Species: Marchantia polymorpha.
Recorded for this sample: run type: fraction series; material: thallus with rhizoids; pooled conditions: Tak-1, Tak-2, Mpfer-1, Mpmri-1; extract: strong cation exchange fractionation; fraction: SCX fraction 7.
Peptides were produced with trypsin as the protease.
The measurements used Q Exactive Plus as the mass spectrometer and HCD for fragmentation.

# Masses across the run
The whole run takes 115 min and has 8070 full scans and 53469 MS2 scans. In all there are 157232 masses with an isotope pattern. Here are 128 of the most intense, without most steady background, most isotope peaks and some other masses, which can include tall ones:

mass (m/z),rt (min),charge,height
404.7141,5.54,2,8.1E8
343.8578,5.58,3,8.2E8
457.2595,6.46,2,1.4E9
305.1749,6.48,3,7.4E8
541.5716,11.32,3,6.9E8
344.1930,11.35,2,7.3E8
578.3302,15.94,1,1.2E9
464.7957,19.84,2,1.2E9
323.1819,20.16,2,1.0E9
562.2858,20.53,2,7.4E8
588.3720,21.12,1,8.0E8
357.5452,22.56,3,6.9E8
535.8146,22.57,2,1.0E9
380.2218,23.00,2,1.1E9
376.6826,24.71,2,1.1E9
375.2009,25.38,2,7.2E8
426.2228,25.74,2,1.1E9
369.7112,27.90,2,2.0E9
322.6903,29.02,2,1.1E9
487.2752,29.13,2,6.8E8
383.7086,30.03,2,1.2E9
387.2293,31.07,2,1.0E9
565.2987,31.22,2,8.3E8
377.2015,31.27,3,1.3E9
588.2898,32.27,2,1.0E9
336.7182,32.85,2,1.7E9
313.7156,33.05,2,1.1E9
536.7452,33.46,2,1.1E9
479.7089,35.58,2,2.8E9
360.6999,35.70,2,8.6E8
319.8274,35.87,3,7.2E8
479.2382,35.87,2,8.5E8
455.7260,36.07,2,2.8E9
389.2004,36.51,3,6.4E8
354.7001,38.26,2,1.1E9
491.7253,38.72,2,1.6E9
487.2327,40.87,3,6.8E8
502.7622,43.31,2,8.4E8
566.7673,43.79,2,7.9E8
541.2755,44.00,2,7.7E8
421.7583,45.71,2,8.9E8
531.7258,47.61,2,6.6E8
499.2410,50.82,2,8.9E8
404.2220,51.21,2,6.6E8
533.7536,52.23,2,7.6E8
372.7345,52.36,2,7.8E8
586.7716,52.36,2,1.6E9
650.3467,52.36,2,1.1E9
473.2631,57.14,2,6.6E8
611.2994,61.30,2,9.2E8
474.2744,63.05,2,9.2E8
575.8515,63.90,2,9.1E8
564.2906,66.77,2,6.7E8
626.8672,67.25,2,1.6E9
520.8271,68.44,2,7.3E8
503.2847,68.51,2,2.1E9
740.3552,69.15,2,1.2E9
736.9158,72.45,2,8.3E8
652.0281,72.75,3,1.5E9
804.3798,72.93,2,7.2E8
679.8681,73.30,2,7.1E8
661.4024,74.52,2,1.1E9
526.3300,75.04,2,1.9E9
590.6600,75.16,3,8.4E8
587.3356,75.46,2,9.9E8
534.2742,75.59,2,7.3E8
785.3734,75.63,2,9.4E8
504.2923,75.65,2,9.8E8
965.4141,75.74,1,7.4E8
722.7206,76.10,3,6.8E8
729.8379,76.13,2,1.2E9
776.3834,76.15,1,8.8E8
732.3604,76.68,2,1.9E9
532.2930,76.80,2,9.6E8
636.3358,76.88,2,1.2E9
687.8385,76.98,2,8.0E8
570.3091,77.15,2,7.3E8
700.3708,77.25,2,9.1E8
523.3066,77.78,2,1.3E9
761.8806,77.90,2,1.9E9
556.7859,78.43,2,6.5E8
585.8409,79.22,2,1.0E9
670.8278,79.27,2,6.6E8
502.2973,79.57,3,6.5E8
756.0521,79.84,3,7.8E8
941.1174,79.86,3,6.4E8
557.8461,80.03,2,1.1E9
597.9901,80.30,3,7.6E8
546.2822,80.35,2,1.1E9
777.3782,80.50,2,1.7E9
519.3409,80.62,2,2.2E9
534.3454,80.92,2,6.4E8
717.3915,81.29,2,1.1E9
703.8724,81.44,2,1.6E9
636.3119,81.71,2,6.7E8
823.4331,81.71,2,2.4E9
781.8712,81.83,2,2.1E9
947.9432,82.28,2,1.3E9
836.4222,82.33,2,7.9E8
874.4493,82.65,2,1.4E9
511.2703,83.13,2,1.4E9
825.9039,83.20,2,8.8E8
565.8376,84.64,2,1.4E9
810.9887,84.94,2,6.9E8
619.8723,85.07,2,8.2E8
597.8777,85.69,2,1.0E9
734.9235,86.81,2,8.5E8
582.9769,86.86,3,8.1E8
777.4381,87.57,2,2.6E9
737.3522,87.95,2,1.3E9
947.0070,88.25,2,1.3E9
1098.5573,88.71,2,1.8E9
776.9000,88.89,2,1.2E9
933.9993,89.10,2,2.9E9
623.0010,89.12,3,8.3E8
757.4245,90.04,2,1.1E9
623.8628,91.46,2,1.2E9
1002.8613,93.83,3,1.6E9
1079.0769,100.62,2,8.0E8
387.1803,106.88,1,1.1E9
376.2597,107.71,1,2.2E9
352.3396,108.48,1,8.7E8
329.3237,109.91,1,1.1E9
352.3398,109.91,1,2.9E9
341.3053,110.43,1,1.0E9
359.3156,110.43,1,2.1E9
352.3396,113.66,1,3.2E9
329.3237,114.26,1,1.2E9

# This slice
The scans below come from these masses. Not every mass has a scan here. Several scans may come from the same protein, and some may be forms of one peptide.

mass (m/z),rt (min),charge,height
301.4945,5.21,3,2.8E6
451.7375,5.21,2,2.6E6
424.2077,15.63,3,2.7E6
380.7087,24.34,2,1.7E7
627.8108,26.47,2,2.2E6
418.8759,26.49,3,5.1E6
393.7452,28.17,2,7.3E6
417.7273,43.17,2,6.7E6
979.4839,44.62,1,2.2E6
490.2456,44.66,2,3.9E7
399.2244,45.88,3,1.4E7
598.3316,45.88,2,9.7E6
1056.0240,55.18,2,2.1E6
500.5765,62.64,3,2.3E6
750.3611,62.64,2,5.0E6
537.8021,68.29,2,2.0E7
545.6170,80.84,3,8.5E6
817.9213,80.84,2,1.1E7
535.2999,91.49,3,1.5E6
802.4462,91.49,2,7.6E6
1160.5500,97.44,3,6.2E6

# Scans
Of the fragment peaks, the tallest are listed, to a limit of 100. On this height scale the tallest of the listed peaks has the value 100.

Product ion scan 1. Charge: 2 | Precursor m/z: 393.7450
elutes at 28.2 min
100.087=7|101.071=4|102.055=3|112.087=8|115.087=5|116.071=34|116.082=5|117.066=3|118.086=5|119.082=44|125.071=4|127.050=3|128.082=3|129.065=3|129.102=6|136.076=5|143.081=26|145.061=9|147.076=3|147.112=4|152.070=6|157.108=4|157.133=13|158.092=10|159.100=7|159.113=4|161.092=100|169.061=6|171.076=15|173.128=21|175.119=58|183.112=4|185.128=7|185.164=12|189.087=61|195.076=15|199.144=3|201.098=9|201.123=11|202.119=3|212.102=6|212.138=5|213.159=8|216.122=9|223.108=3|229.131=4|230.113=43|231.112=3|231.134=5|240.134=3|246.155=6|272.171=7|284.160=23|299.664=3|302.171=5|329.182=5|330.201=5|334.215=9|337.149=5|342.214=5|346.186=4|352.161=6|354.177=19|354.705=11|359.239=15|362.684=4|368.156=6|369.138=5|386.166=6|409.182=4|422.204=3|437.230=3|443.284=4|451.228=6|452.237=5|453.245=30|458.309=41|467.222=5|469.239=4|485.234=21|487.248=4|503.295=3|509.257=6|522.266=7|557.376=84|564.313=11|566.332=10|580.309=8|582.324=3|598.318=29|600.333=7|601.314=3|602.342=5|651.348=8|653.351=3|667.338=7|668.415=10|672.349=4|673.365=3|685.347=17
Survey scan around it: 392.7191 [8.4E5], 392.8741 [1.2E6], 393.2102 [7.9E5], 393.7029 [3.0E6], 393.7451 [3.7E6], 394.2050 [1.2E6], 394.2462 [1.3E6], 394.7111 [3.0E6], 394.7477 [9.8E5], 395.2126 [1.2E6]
Peak labels:
175.119,y1
246.155,y2
359.239,y3
458.309,y4
557.376,y5
230.113,b2
329.182,b3
157.108,y1-H2O
158.092,y1-NH3
229.131,y2-NH3
342.214,y3-NH3
668.415,y6-NH3
212.102,b2-H2O
202.119,a2
101.071,imm. Q
112.087,imm. R-NH3
Sequences that fit:
#1 TQVVLAR, probability 99%
From: Mg-protoporphyrin IX chelatase (AXG93_93s1460, A0A176WSA2)

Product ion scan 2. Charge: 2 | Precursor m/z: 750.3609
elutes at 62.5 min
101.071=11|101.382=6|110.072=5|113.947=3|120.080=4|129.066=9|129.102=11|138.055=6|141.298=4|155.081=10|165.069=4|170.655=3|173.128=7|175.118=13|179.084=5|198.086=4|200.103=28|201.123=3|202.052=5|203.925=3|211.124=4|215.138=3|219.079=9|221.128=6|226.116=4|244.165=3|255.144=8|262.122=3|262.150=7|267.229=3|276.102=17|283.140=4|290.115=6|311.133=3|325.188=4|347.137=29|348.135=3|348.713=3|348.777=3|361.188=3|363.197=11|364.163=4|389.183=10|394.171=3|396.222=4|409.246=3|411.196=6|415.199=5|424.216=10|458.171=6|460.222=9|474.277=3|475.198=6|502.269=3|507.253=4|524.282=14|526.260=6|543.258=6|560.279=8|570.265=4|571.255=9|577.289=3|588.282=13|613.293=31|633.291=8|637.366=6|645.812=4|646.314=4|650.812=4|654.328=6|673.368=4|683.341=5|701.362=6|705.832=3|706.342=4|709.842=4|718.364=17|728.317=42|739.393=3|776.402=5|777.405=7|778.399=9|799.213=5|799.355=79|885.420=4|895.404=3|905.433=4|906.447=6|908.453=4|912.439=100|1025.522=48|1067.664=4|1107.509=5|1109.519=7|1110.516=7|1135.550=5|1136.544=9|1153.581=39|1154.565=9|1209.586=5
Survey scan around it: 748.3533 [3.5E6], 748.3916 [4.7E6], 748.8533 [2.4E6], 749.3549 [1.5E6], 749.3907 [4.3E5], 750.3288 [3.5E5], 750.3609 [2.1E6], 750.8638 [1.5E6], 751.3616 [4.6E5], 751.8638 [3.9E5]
Peak labels:
175.118,y1
262.150,y2
363.197,y3
526.260,y4
613.293,y5
728.317,y6
799.355,y7
912.439,y8
1025.522,y9
1153.581,y10
577.289,y10++
650.812,y11++
129.066,b2
200.103,b3
347.137,b4
475.198,b5
588.282,b6
701.362,b7
895.404,y8-NH3
1136.544,y10-NH3
283.140,b4-CH4SO
411.196,b5-CH4SO
458.171,b5-NH3
524.282,b6-CH4SO
570.265,b6-H2O
571.255,b6-NH3
637.366,b7-CH4SO
101.071,a2
673.368,a7
718.364,p-CH4SO++
219.079,int AM(ox)
276.102,int M(ox)Q
290.115,int AAM(ox)
389.183,int M(ox)QL
460.222,int AM(ox)QL
502.269,int M(ox)QLL
Sequences that fit:
#1 GAAM(ox)QLLADSYTSR, probability 99%
From: Mg-protoporphyrin IX chelatase (AXG93_93s1460, A0A176WSA2)

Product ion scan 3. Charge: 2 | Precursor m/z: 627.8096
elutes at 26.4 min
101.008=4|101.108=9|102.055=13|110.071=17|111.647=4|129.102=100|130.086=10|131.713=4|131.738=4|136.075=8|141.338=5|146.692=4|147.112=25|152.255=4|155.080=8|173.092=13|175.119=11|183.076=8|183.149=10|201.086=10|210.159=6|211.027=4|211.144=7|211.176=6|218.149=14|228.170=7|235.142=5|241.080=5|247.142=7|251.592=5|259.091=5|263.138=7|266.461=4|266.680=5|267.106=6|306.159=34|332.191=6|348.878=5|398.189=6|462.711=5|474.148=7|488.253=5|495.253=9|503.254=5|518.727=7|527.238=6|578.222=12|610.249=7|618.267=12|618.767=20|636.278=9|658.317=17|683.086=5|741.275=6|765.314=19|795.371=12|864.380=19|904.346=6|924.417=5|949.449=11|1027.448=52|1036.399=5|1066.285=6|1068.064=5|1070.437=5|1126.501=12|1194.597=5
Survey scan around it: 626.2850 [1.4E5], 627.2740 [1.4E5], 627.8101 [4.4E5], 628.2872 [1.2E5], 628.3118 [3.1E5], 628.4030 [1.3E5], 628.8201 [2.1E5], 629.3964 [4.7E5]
Peak labels:
175.119,y1
306.159,y2
636.278,y5
765.314,y6
864.380,y7
1027.448,y8
1126.501,y9
228.170,b2
949.449,b8
618.267,y5-H2O
210.159,b2-H2O
211.144,b2-NH3
101.108,a1
102.055,imm. E
136.075,imm. Y
Sequences that fit:
#1 KVYVEQSDMR, probability 99%
From: Mg-protoporphyrin IX chelatase (AXG93_93s1460, A0A176WSA2)

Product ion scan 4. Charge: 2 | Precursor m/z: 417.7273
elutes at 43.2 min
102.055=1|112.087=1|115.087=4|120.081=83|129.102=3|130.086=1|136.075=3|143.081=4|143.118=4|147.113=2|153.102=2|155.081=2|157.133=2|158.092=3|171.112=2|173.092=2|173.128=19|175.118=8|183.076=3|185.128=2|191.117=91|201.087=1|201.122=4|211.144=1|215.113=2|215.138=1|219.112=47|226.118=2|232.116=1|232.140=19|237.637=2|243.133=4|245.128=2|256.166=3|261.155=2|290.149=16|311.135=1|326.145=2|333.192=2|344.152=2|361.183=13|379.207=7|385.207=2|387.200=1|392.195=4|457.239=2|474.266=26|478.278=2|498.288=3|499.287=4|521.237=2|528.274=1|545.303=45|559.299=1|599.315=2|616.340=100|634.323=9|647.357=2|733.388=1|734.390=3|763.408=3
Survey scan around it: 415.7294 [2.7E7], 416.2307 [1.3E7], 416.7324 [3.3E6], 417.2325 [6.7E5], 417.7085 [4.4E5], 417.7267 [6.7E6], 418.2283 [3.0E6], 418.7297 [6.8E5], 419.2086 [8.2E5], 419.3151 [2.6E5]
Peak labels:
175.118,y1
232.140,y2
237.637,y4++
545.303,y5
616.340,y6
763.408,y7
219.112,b2
290.149,b3
361.183,b4
474.266,b5
158.092,y1-NH3
215.113,y2-NH3
344.152,y3-NH3
457.239,y4-NH3
528.274,y5-NH3
599.315,y6-NH3
191.117,a2
333.192,a4
115.087,int AA-CO
143.081,int AA
157.133,int AL-CO
185.128,int AL
215.138,int LE-CO
243.133,int LE
256.166,int AAL
385.207,int AALE
102.055,imm. E
112.087,imm. R-NH3
120.081,imm. F
Sequences that fit:
#1 AFAALEGR, probability 99%
From: Mg-protoporphyrin IX chelatase (AXG93_93s1460, A0A176WSA2)

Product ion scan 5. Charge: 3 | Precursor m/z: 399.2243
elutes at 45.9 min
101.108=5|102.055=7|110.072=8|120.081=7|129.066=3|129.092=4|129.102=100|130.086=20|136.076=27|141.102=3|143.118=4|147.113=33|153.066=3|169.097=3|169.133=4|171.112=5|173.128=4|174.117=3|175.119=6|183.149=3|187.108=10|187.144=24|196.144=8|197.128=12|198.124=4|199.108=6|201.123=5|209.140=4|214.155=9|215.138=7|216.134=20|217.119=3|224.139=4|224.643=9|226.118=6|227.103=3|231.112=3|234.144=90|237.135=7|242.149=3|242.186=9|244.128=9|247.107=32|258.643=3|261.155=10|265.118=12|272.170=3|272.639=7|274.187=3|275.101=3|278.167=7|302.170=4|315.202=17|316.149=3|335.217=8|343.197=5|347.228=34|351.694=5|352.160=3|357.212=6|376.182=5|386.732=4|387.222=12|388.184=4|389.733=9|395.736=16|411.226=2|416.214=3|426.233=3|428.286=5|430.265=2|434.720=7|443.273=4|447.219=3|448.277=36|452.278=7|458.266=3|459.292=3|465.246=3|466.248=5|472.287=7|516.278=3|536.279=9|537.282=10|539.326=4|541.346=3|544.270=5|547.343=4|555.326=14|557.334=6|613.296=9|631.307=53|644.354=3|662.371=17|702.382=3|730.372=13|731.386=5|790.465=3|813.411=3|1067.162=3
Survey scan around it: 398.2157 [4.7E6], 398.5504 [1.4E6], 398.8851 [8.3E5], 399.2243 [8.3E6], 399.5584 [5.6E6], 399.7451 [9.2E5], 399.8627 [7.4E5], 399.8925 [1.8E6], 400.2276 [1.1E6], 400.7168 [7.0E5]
Peak labels:
147.113,y1
234.144,y2
347.228,y3
174.117,y3++
448.277,y4
224.643,y4++
547.343,y5
662.371,y6
790.465,y7
395.736,y7++
452.278,y8++
129.102,y1-H2O
130.086,y1-NH3
216.134,y2-H2O
217.119,y2-NH3
430.265,y4-H2O
644.354,y6-H2O
386.732,y7-H2O++
387.222,y7-NH3++
443.273,y8-H2O++
275.101,b2-H2O
388.184,b3-H2O
516.278,b4-H2O
258.643,b4-H2O++
631.307,b5-H2O
730.372,b6-H2O
416.214,b7-H2O++
102.055,a1
265.118,a2
173.128,int VT-CO
187.144,int TI-CO
197.128,int TI-H2O
201.123,int VT
215.138,int TI
242.186,int LK
244.128,int KD
302.170,int TIS
316.149,int DVT
343.197,int KDV
357.212,int LKD
101.108,imm. K
136.076,imm. Y
Sequences that fit:
#1 EYLKDVTISK, probability 99%
From: Mg-protoporphyrin IX chelatase (AXG93_93s1460, A0A176WSA2)

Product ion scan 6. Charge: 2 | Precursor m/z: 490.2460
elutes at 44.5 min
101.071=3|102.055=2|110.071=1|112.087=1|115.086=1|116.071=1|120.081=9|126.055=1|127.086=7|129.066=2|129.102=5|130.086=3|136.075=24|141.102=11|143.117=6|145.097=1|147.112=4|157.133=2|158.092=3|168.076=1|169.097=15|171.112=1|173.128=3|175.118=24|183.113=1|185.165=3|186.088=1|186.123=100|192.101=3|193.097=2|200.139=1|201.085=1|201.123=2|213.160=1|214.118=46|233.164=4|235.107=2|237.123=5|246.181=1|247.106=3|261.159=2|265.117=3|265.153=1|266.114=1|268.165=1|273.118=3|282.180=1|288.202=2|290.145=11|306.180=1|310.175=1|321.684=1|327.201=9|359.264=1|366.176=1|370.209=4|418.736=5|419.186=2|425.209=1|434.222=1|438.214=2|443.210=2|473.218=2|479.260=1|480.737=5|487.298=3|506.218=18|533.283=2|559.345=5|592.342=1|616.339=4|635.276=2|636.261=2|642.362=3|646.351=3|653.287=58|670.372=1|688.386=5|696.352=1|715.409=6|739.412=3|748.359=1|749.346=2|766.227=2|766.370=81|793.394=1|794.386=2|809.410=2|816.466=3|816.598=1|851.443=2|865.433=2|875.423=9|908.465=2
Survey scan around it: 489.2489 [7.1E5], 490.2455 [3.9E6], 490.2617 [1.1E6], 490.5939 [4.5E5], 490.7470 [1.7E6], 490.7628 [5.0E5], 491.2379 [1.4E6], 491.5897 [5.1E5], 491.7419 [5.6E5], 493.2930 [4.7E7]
Peak labels:
175.118,y1
290.145,y2
419.186,y3
506.218,y4
653.287,y5
766.370,y6
865.433,y7
214.118,b2
327.201,b3
158.092,y1-NH3
273.118,y2-NH3
635.276,y5-H2O
636.261,y5-NH3
748.359,y6-H2O
749.346,y6-NH3
310.175,b3-NH3
186.123,a2
185.165,int VI-CO
213.160,int VI
233.164,int IF-CO
235.107,int FS
261.159,int IF
102.055,imm. E
112.087,imm. R-NH3
120.081,imm. F
Sequences that fit:
#1 NVIFSEDR, probability 99%
From: Mg-protoporphyrin IX chelatase (AXG93_93s1460, A0A176WSA2)

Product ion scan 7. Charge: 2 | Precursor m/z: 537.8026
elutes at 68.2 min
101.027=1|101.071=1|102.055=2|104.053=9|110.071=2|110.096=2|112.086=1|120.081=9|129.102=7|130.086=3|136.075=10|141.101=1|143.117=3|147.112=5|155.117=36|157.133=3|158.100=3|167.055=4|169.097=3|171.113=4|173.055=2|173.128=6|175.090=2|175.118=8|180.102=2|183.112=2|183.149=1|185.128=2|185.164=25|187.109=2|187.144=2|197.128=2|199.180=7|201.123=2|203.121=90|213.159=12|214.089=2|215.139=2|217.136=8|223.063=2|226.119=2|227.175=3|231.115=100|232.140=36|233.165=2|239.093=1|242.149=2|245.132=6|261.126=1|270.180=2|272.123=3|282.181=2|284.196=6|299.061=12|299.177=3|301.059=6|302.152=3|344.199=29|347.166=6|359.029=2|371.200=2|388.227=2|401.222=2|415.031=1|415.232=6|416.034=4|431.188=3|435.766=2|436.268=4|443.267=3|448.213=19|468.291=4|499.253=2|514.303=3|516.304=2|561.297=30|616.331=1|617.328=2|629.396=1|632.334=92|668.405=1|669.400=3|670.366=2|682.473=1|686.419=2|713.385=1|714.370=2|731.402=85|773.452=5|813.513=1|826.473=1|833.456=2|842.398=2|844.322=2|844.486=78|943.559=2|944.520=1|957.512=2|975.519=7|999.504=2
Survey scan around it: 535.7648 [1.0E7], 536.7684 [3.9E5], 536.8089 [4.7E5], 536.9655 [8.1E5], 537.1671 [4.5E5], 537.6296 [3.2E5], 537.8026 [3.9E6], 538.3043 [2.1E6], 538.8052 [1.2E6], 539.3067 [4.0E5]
Peak labels:
175.118,y1
232.140,y2
347.166,y3
448.213,y4
561.297,y5
632.334,y6
731.402,y7
844.486,y8
975.519,y9
231.115,b2
344.199,b3
443.267,b4
514.303,b5
431.188,y4-NH3
713.385,y7-H2O
714.370,y7-NH3
826.473,y8-H2O
957.512,y9-H2O
203.121,a2
143.117,int VA-CO
157.133,int AI-CO
171.113,int VA
173.055,int DG
185.128,int AI
185.164,int IV-CO
187.144,int IT-CO
197.128,int IT-H2O
213.159,int IV
215.139,int IT
217.136,int MI-CO
245.132,int MI
284.196,int IVA
104.053,imm. M
112.086,imm. R-NH3
Sequences that fit:
#1 VMIVAITDGR, probability 99%
From: Mg-protoporphyrin IX chelatase (AXG93_93s1460, A0A176WSA2)

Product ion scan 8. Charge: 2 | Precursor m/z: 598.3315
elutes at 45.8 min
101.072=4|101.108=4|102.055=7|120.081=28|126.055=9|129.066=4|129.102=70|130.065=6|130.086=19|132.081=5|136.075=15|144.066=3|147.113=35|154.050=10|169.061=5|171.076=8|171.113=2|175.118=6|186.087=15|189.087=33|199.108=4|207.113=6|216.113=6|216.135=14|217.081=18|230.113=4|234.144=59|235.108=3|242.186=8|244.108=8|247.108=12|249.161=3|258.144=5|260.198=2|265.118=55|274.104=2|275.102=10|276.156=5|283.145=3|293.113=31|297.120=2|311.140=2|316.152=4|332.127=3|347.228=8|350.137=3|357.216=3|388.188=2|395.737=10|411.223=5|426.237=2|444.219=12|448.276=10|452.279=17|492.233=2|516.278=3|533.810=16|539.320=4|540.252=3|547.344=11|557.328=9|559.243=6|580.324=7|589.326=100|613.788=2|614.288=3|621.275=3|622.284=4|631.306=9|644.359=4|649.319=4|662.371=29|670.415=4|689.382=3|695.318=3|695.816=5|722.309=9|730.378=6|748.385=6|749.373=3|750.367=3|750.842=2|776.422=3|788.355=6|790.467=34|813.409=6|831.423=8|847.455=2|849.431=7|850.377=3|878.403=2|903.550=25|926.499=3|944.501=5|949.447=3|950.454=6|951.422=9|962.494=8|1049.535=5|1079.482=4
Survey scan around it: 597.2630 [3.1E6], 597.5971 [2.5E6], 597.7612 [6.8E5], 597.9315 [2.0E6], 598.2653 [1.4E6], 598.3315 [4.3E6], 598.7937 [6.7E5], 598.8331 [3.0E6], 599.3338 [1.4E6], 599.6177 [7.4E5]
Same neutral mass as scan 5, in a different charge state and at about the same time. The peaks in common include scan 5's y2, y3, y4, y5, y6, y7, y7++ and y8++.
Peak labels:
147.113,y1
234.144,y2
347.228,y3
448.276,y4
547.344,y5
662.371,y6
790.467,y7
395.737,y7++
903.550,y8
452.279,y8++
533.810,y9++
293.113,b2
649.319,b5
748.385,b6
849.431,b7
129.102,y1-H2O
130.086,y1-NH3
216.135,y2-H2O
644.359,y6-H2O
275.102,b2-H2O
388.188,b3-H2O
516.278,b4-H2O
631.306,b5-H2O
730.378,b6-H2O
831.423,b7-H2O
944.501,b8-H2O
102.055,a1
265.118,a2
589.326,p-H2O++
242.186,int LK
316.152,int DVT
357.216,int LKD
101.108,imm. K
136.075,imm. Y
Sequences that fit:
#1 EYLKDVTISK, probability 99%
From: Mg-protoporphyrin IX chelatase (AXG93_93s1460, A0A176WSA2)

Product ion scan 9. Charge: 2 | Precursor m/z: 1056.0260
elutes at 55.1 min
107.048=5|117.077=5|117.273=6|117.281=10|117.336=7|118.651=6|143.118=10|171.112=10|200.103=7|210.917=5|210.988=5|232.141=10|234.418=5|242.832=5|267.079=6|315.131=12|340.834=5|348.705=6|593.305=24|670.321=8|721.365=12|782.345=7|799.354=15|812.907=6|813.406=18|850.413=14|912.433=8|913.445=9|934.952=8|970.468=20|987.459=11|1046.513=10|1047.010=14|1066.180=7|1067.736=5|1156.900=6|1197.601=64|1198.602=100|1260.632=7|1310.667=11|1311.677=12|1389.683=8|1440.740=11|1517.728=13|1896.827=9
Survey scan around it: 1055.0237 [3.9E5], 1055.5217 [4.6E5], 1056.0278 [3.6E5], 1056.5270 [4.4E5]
Peak labels:
232.141,y2
593.305,y5
721.365,y6
850.413,y7
987.459,y8
1197.601,y10
1310.667,y11
812.907,y14++
171.112,b2
670.321,b7
799.354,b8
912.433,b9
782.345,b8-NH3
143.118,a2
1046.513,p-NH3++
315.131,int AQD
813.406,y14++ isotope
913.445,b9 isotope
1047.010,p-NH3++ isotope
1198.602,y10 isotope
1311.677,y11 isotope
Sequences that fit:
#1 AVAQDGQEIPLHEQPTYGR picked at isotope +2, probability 98%
From: Mg-protoporphyrin IX chelatase (AXG93_93s1460, A0A176WSA2)

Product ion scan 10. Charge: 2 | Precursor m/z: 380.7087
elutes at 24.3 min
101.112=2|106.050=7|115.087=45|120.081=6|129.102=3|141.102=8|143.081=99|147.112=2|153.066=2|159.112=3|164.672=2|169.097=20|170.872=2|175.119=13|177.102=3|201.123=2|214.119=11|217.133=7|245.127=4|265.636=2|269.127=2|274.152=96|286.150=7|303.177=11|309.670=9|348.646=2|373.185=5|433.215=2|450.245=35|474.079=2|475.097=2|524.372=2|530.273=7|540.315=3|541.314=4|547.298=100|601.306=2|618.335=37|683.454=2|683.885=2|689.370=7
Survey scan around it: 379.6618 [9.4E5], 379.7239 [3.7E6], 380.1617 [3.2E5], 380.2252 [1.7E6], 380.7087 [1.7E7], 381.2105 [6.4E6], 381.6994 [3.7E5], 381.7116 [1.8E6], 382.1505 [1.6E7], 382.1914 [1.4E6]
Peak labels:
175.119,y1
303.177,y2
450.245,y3
547.298,y4
274.152,y4++
618.335,y5
309.670,y5++
689.370,y6
143.081,b2
214.119,b3
286.150,y2-NH3
433.215,y3-NH3
530.273,y4-NH3
265.636,y4-NH3++
601.306,y5-NH3
115.087,a2
141.102,int AP-CO
169.097,int AP
217.133,int PF-CO
245.127,int PF
373.185,int PFQ
120.081,imm. F
Sequences that fit:
#1 AAAPFQR, probability 99%
From: Mg-protoporphyrin IX chelatase (AXG93_93s1460, A0A176WSA2)

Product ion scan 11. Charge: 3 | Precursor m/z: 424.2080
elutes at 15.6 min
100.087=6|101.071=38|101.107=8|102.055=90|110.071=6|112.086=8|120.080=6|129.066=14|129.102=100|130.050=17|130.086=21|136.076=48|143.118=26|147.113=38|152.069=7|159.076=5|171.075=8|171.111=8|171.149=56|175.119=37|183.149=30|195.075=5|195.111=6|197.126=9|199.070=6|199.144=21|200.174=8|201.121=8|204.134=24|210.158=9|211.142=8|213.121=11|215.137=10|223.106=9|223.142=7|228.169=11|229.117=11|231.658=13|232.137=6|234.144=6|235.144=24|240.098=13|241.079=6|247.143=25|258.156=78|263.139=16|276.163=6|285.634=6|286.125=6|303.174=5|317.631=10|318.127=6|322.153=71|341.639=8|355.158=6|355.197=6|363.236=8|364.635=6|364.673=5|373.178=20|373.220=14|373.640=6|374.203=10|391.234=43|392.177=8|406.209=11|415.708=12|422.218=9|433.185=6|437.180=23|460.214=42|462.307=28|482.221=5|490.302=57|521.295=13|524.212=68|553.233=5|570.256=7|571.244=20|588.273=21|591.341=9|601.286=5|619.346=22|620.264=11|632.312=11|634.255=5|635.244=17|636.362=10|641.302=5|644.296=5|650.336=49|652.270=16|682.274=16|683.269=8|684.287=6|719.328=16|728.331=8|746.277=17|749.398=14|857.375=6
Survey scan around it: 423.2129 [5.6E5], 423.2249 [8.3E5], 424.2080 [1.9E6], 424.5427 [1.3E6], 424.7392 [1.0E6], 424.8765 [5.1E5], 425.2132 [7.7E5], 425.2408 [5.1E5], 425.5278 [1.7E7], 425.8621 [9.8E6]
Against scan 3, the neutral mass is about 16.00 Da heavier. The peaks in common include that scan's b2 and y1. Moved by the same mass: scan 3's y2 to 322.153, y5 to 652.270.
Peak labels:
175.119,y1
322.153,y2
437.180,y3
524.212,y4
652.270,y5
228.169,b2
391.234,b3
490.302,b4
619.346,b5
374.203,b6++
258.156,y2-CH4SO
460.214,y4-CH4SO
588.273,y5-CH4SO
634.255,y5-H2O
635.244,y5-NH3
317.631,y5-H2O++
318.127,y5-NH3++
210.158,b2-H2O
211.142,b2-NH3
373.220,b3-H2O
101.107,a1
200.174,a2
363.236,a3
462.307,a4
392.177,int YVE
101.071,imm. Q
102.055,imm. E
112.086,imm. R-NH3
136.076,imm. Y
Sequences that fit:
#1 KVYVEQSDM(ox)R, probability 99%
From: Mg-protoporphyrin IX chelatase (AXG93_93s1460, A0A176WSA2)

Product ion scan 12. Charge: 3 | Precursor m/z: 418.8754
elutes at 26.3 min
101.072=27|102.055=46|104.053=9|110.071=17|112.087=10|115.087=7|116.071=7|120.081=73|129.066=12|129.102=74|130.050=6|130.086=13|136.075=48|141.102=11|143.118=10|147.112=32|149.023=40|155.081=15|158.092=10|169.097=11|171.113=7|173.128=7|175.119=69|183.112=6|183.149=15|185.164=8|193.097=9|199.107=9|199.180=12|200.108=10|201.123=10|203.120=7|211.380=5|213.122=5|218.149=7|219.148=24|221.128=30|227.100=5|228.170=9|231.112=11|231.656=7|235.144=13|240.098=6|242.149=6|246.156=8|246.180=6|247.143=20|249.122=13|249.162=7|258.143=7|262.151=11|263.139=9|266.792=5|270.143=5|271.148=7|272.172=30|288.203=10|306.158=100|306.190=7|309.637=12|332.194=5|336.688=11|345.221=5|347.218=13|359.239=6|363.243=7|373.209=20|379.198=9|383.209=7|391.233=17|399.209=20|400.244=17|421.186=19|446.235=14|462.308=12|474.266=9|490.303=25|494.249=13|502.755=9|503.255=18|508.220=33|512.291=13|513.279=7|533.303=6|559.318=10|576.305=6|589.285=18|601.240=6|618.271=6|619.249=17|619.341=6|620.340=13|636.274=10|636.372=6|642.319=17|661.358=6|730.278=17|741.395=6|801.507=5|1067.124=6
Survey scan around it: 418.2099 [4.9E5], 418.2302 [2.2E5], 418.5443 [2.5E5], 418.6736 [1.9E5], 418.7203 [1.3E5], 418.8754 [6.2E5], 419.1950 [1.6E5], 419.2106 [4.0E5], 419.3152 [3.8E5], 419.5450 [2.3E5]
Same neutral mass as scan 3, at another charge and at about the same time. Shared peaks include scan 3's b2, y1, y2 and y5.
Peak labels:
175.119,y1
306.158,y2
421.186,y3
508.220,y4
636.274,y5
228.170,b2
391.233,b3
490.303,b4
619.341,b5
158.092,y1-NH3
618.271,y5-H2O
619.249,y5-NH3
309.637,y5-H2O++
363.243,a3
462.308,a4
101.072,imm. Q
102.055,imm. E
104.053,imm. M
112.087,imm. R-NH3
136.075,imm. Y
Sequences that fit:
#1 KVYVEQSDMR, probability 99%
From: Mg-protoporphyrin IX chelatase (AXG93_93s1460, A0A176WSA2)

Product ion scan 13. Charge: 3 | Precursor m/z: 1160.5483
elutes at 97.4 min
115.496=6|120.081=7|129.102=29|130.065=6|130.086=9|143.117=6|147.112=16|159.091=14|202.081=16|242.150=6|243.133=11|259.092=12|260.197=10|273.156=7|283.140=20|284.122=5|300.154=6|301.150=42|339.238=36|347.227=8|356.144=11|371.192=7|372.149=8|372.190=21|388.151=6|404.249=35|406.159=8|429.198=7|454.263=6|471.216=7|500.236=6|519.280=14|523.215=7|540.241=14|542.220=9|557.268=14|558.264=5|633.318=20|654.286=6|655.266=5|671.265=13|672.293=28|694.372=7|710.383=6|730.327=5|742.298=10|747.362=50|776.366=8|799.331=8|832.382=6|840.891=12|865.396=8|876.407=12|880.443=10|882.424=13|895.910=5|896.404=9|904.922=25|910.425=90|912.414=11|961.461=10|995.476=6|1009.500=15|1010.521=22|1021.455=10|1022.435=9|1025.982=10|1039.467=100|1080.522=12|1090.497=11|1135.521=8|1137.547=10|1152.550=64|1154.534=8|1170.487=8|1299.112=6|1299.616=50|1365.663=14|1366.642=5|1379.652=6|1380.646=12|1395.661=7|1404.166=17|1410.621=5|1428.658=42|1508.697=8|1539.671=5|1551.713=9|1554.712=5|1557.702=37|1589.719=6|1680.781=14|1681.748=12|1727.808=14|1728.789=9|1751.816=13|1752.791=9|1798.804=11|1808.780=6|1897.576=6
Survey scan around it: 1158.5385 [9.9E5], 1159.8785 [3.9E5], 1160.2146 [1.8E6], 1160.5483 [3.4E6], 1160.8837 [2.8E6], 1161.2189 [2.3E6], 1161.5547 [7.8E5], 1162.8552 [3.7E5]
Peak labels:
147.112,y1
260.197,y2
347.227,y3
404.249,y4
519.280,y5
633.318,y6
747.362,y7
910.425,y8
1039.467,y9
1152.550,y10
1299.616,y11
1428.658,y12
1557.702,y13
1727.808,y15
1299.112,y22++
1404.166,y24++
202.081,b2
301.150,b3
372.190,b4
557.268,b6
672.293,b7
882.424,b9
1010.521,b10
1365.663,b13
776.366,b14++
1680.781,b15
840.891,b15++
1751.816,b16
876.407,b16++
904.922,b17++
961.461,b18++
1025.982,b19++
1090.497,b20++
1366.642,b24++
129.102,y1-H2O
130.086,y1-NH3
730.327,y7-NH3
1021.455,y9-H2O
1022.435,y9-NH3
1135.521,y10-NH3
1395.661,y24-NH3++
283.140,b3-H2O
284.122,b3-NH3
540.241,b6-NH3
654.286,b7-H2O
655.266,b7-NH3
865.396,b9-NH3
832.382,b15-NH3++
895.910,b17-H2O++
896.404,b17-NH3++
273.156,a3
1154.534,p-NH3+++
242.150,int AGL
243.133,int LE
259.092,int EE
300.154,int GLE
339.238,int PLK
356.144,int PEE
371.192,int EAGL
372.149,int ANAD
388.151,int EEF-H2O
406.159,int EEF
429.198,int GLEE
454.263,int DPLK
542.220,int PEEW
671.265,int PEEWE
694.372,int PLKPEE
742.298,int PEEWEA
120.081,imm. F
159.091,imm. W
Sequences that fit:
#1 NSVANADPLKPEEWEAGLEEFLEYNNDGSIK picked at isotope +1, probability 99%
From: Mg-protoporphyrin IX chelatase (AXG93_93s1460, A0A176WSA2)

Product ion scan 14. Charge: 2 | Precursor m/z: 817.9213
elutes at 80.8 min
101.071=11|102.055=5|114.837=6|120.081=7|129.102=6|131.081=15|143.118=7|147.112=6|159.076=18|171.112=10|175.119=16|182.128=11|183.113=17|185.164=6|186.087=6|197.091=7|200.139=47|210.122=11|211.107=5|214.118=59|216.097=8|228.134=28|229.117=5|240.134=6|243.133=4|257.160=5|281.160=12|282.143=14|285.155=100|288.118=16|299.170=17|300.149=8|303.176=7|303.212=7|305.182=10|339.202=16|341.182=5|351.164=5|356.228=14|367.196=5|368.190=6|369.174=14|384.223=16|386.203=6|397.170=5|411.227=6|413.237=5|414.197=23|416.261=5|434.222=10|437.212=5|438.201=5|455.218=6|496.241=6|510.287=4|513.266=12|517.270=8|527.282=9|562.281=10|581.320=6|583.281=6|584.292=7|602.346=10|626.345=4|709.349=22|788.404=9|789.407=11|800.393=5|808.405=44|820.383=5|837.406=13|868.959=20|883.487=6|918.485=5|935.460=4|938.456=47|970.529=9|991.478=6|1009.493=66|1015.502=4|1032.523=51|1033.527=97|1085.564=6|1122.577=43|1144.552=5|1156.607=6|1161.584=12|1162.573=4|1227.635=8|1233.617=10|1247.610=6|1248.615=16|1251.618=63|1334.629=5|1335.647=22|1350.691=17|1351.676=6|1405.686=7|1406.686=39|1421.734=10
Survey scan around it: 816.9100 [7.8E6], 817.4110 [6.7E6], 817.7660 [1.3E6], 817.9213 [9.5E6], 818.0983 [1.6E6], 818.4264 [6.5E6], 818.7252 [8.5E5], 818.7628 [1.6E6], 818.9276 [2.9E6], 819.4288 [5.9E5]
Peak labels:
147.112,y1
305.182,y3
434.222,y4
562.281,y5
709.349,y6
837.406,y7
938.456,y8
1009.493,y9
1122.577,y10
1251.618,y11
1350.691,y12
1421.734,y13
214.118,b2
285.155,b3
384.223,b4
513.266,b5
626.345,b6
129.102,y1-H2O
200.139,y2-H2O
820.383,y7-NH3
991.478,y9-H2O
1233.617,y11-H2O
197.091,b2-NH3
367.196,b4-NH3
496.241,b5-NH3
257.160,a3
356.228,a4
288.118,int ESA
413.237,int AVEI
414.197,int NAVE
101.071,imm. Q
102.055,imm. E
120.081,imm. F
Sequences that fit:
#1 VNAVEIATQFQESAK, probability 99%
From: Mg-protoporphyrin IX chelatase (AXG93_93s1460, A0A176WSA2)

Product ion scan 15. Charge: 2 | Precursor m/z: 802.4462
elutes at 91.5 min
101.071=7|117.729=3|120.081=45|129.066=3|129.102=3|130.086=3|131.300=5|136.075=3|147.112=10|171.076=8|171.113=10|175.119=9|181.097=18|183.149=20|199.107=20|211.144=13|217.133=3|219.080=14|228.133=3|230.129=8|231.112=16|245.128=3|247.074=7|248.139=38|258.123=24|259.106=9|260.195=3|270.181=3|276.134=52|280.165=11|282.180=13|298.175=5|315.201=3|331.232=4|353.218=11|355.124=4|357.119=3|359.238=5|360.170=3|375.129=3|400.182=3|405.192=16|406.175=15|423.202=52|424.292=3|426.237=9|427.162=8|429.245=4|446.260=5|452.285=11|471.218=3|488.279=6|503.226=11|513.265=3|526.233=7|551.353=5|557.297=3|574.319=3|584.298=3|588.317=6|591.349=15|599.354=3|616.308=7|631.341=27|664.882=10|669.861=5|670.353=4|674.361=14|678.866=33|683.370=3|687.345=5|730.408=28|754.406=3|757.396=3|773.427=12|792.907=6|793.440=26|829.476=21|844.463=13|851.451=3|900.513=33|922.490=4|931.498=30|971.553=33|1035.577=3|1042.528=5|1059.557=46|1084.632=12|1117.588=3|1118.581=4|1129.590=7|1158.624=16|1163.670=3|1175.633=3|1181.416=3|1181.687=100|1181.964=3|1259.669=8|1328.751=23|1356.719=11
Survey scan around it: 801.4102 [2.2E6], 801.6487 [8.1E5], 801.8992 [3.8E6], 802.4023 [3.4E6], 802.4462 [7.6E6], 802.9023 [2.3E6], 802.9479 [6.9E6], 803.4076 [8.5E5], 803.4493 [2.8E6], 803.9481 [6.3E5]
Peak labels:
147.112,y1
260.195,y2
331.232,y3
446.260,y4
574.319,y5
631.341,y6
730.408,y7
829.476,y8
900.513,y9
971.553,y10
1084.632,y11
1181.687,y12
591.349,y12++
1328.751,y13
664.882,y13++
276.134,b2
423.202,b3
1158.624,b11
129.102,y1-H2O
130.086,y1-NH3
557.297,y5-NH3
1163.670,y12-H2O
258.123,b2-H2O
259.106,b2-NH3
405.192,b3-H2O
406.175,b3-NH3
503.226,b4-NH3
616.308,b5-NH3
687.345,b6-NH3
757.396,b7-H2O
101.071,a1
248.139,a2
793.440,p-H2O++
171.113,int AV
183.149,int PL-CO
211.144,int PL
217.133,int FP-CO
245.128,int FP
270.181,int AVV
282.180,int PLA
353.218,int PLAA
400.182,int VGQD
452.285,int PLAAV
551.353,int PLAAVV
120.081,imm. F
Sequences that fit:
#1 QFFPLAAVVGQDAIK, probability 99%
From: Mg-protoporphyrin IX chelatase (AXG93_93s1460, A0A176WSA2)
Probable co-eluting peptide: DMPTVQSAVWEALR (2+), giving y1 175.119, b2 247.074, y3 359.238, y4 488.279, y5 674.361, y6 773.427, y7 844.463, y8 931.498, y9 1059.557, y11 1259.669, y12 1356.719

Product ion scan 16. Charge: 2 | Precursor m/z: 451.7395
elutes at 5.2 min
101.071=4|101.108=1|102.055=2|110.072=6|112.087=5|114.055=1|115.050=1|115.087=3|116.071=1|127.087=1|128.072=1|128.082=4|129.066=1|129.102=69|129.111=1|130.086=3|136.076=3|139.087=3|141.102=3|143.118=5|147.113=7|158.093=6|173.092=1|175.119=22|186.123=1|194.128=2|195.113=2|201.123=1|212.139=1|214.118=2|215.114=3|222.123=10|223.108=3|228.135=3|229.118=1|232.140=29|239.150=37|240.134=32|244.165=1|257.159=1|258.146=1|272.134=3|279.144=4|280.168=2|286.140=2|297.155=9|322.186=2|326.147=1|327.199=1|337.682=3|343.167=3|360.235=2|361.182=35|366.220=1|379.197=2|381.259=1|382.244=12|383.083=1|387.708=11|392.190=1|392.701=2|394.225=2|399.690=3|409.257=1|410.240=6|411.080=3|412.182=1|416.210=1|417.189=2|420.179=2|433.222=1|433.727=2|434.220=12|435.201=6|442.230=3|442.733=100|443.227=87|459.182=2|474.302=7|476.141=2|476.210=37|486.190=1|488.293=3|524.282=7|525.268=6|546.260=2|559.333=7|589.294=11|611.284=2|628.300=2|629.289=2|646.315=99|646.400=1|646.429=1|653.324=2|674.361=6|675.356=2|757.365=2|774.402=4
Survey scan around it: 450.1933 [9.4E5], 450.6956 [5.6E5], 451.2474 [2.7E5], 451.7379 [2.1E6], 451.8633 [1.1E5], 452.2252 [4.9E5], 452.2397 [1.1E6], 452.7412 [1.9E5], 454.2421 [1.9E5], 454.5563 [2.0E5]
Peak labels:
175.119,y1
232.140,y2
361.182,y3
476.210,y4
589.294,y5
646.315,y6
774.402,y7
387.708,y7++
257.159,b2
158.093,y1-NH3
215.114,y2-NH3
459.182,y4-NH3
628.300,y6-H2O
629.289,y6-NH3
379.197,y7-NH3++
239.150,b2-H2O
240.134,b2-NH3
297.155,b3-NH3
409.257,b4-H2O
410.240,b4-NH3
524.282,b5-H2O
525.268,b5-NH3
653.324,b6-H2O
101.071,a1
442.733,p-H2O++
443.227,p-NH3++
186.123,int KG
201.123,int ID-CO
229.118,int ID
286.140,int GID
101.108,imm. K
102.055,imm. E
112.087,imm. R-NH3
Sequences that fit:
#1 QKGIDEGR, probability 99%
From: Mg-protoporphyrin IX chelatase (AXG93_93s1460, A0A176WSA2)
Probable co-eluting peptide: GGLDAQGRK (2+), giving b2 115.050, y1 147.113, b3 228.135, y3 360.235, y4 488.293, y5 559.333, y6 674.361

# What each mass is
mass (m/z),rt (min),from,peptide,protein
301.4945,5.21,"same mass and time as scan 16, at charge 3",QKGIDEGR,Mg-protoporphyrin IX chelatase (A0A176WSA2)
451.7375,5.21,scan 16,QKGIDEGR,Mg-protoporphyrin IX chelatase (A0A176WSA2)
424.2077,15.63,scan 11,KVYVEQSDM(ox)R,Mg-protoporphyrin IX chelatase (A0A176WSA2)
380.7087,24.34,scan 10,AAAPFQR,Mg-protoporphyrin IX chelatase (A0A176WSA2)
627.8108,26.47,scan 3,KVYVEQSDMR,Mg-protoporphyrin IX chelatase (A0A176WSA2)
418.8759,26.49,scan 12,KVYVEQSDMR,Mg-protoporphyrin IX chelatase (A0A176WSA2)
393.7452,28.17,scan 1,TQVVLAR,Mg-protoporphyrin IX chelatase (A0A176WSA2)
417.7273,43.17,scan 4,AFAALEGR,Mg-protoporphyrin IX chelatase (A0A176WSA2)
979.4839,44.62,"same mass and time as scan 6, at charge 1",NVIFSEDR,Mg-protoporphyrin IX chelatase (A0A176WSA2)
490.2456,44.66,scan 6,NVIFSEDR,Mg-protoporphyrin IX chelatase (A0A176WSA2)
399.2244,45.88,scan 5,EYLKDVTISK,Mg-protoporphyrin IX chelatase (A0A176WSA2)
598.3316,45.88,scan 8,EYLKDVTISK,Mg-protoporphyrin IX chelatase (A0A176WSA2)
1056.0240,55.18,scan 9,AVAQDGQEIPLHEQPTYGR picked at isotope +2,Mg-protoporphyrin IX chelatase (A0A176WSA2)
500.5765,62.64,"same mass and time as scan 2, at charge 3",GAAM(ox)QLLADSYTSR,Mg-protoporphyrin IX chelatase (A0A176WSA2)
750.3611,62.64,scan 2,GAAM(ox)QLLADSYTSR,Mg-protoporphyrin IX chelatase (A0A176WSA2)
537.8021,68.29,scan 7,VMIVAITDGR,Mg-protoporphyrin IX chelatase (A0A176WSA2)
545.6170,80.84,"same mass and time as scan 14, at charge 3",VNAVEIATQFQESAK,Mg-protoporphyrin IX chelatase (A0A176WSA2)
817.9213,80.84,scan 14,VNAVEIATQFQESAK,Mg-protoporphyrin IX chelatase (A0A176WSA2)
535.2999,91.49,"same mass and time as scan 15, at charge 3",QFFPLAAVVGQDAIK,Mg-protoporphyrin IX chelatase (A0A176WSA2)
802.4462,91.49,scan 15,QFFPLAAVVGQDAIK,Mg-protoporphyrin IX chelatase (A0A176WSA2)
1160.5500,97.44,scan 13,NSVANADPLKPEEWEAGLEEFLEYNNDGSIK picked at isotope +1,Mg-protoporphyrin IX chelatase (A0A176WSA2)

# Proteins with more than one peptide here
- Scans 1, 2, 3, 4, 5, 6, 7, 8, 9, 10, 11, 12, 13, 14, 15 and 16: 13 peptides of Mg-protoporphyrin IX chelatase (AXG93_93s1460, A0A176WSA2). These scans cover residues 73-106, 150-180, 307-321, 336-352, 382-389, 499-506, 530-536, 540-547, 550-559, 591-604 and 668-677 of its 773 residues.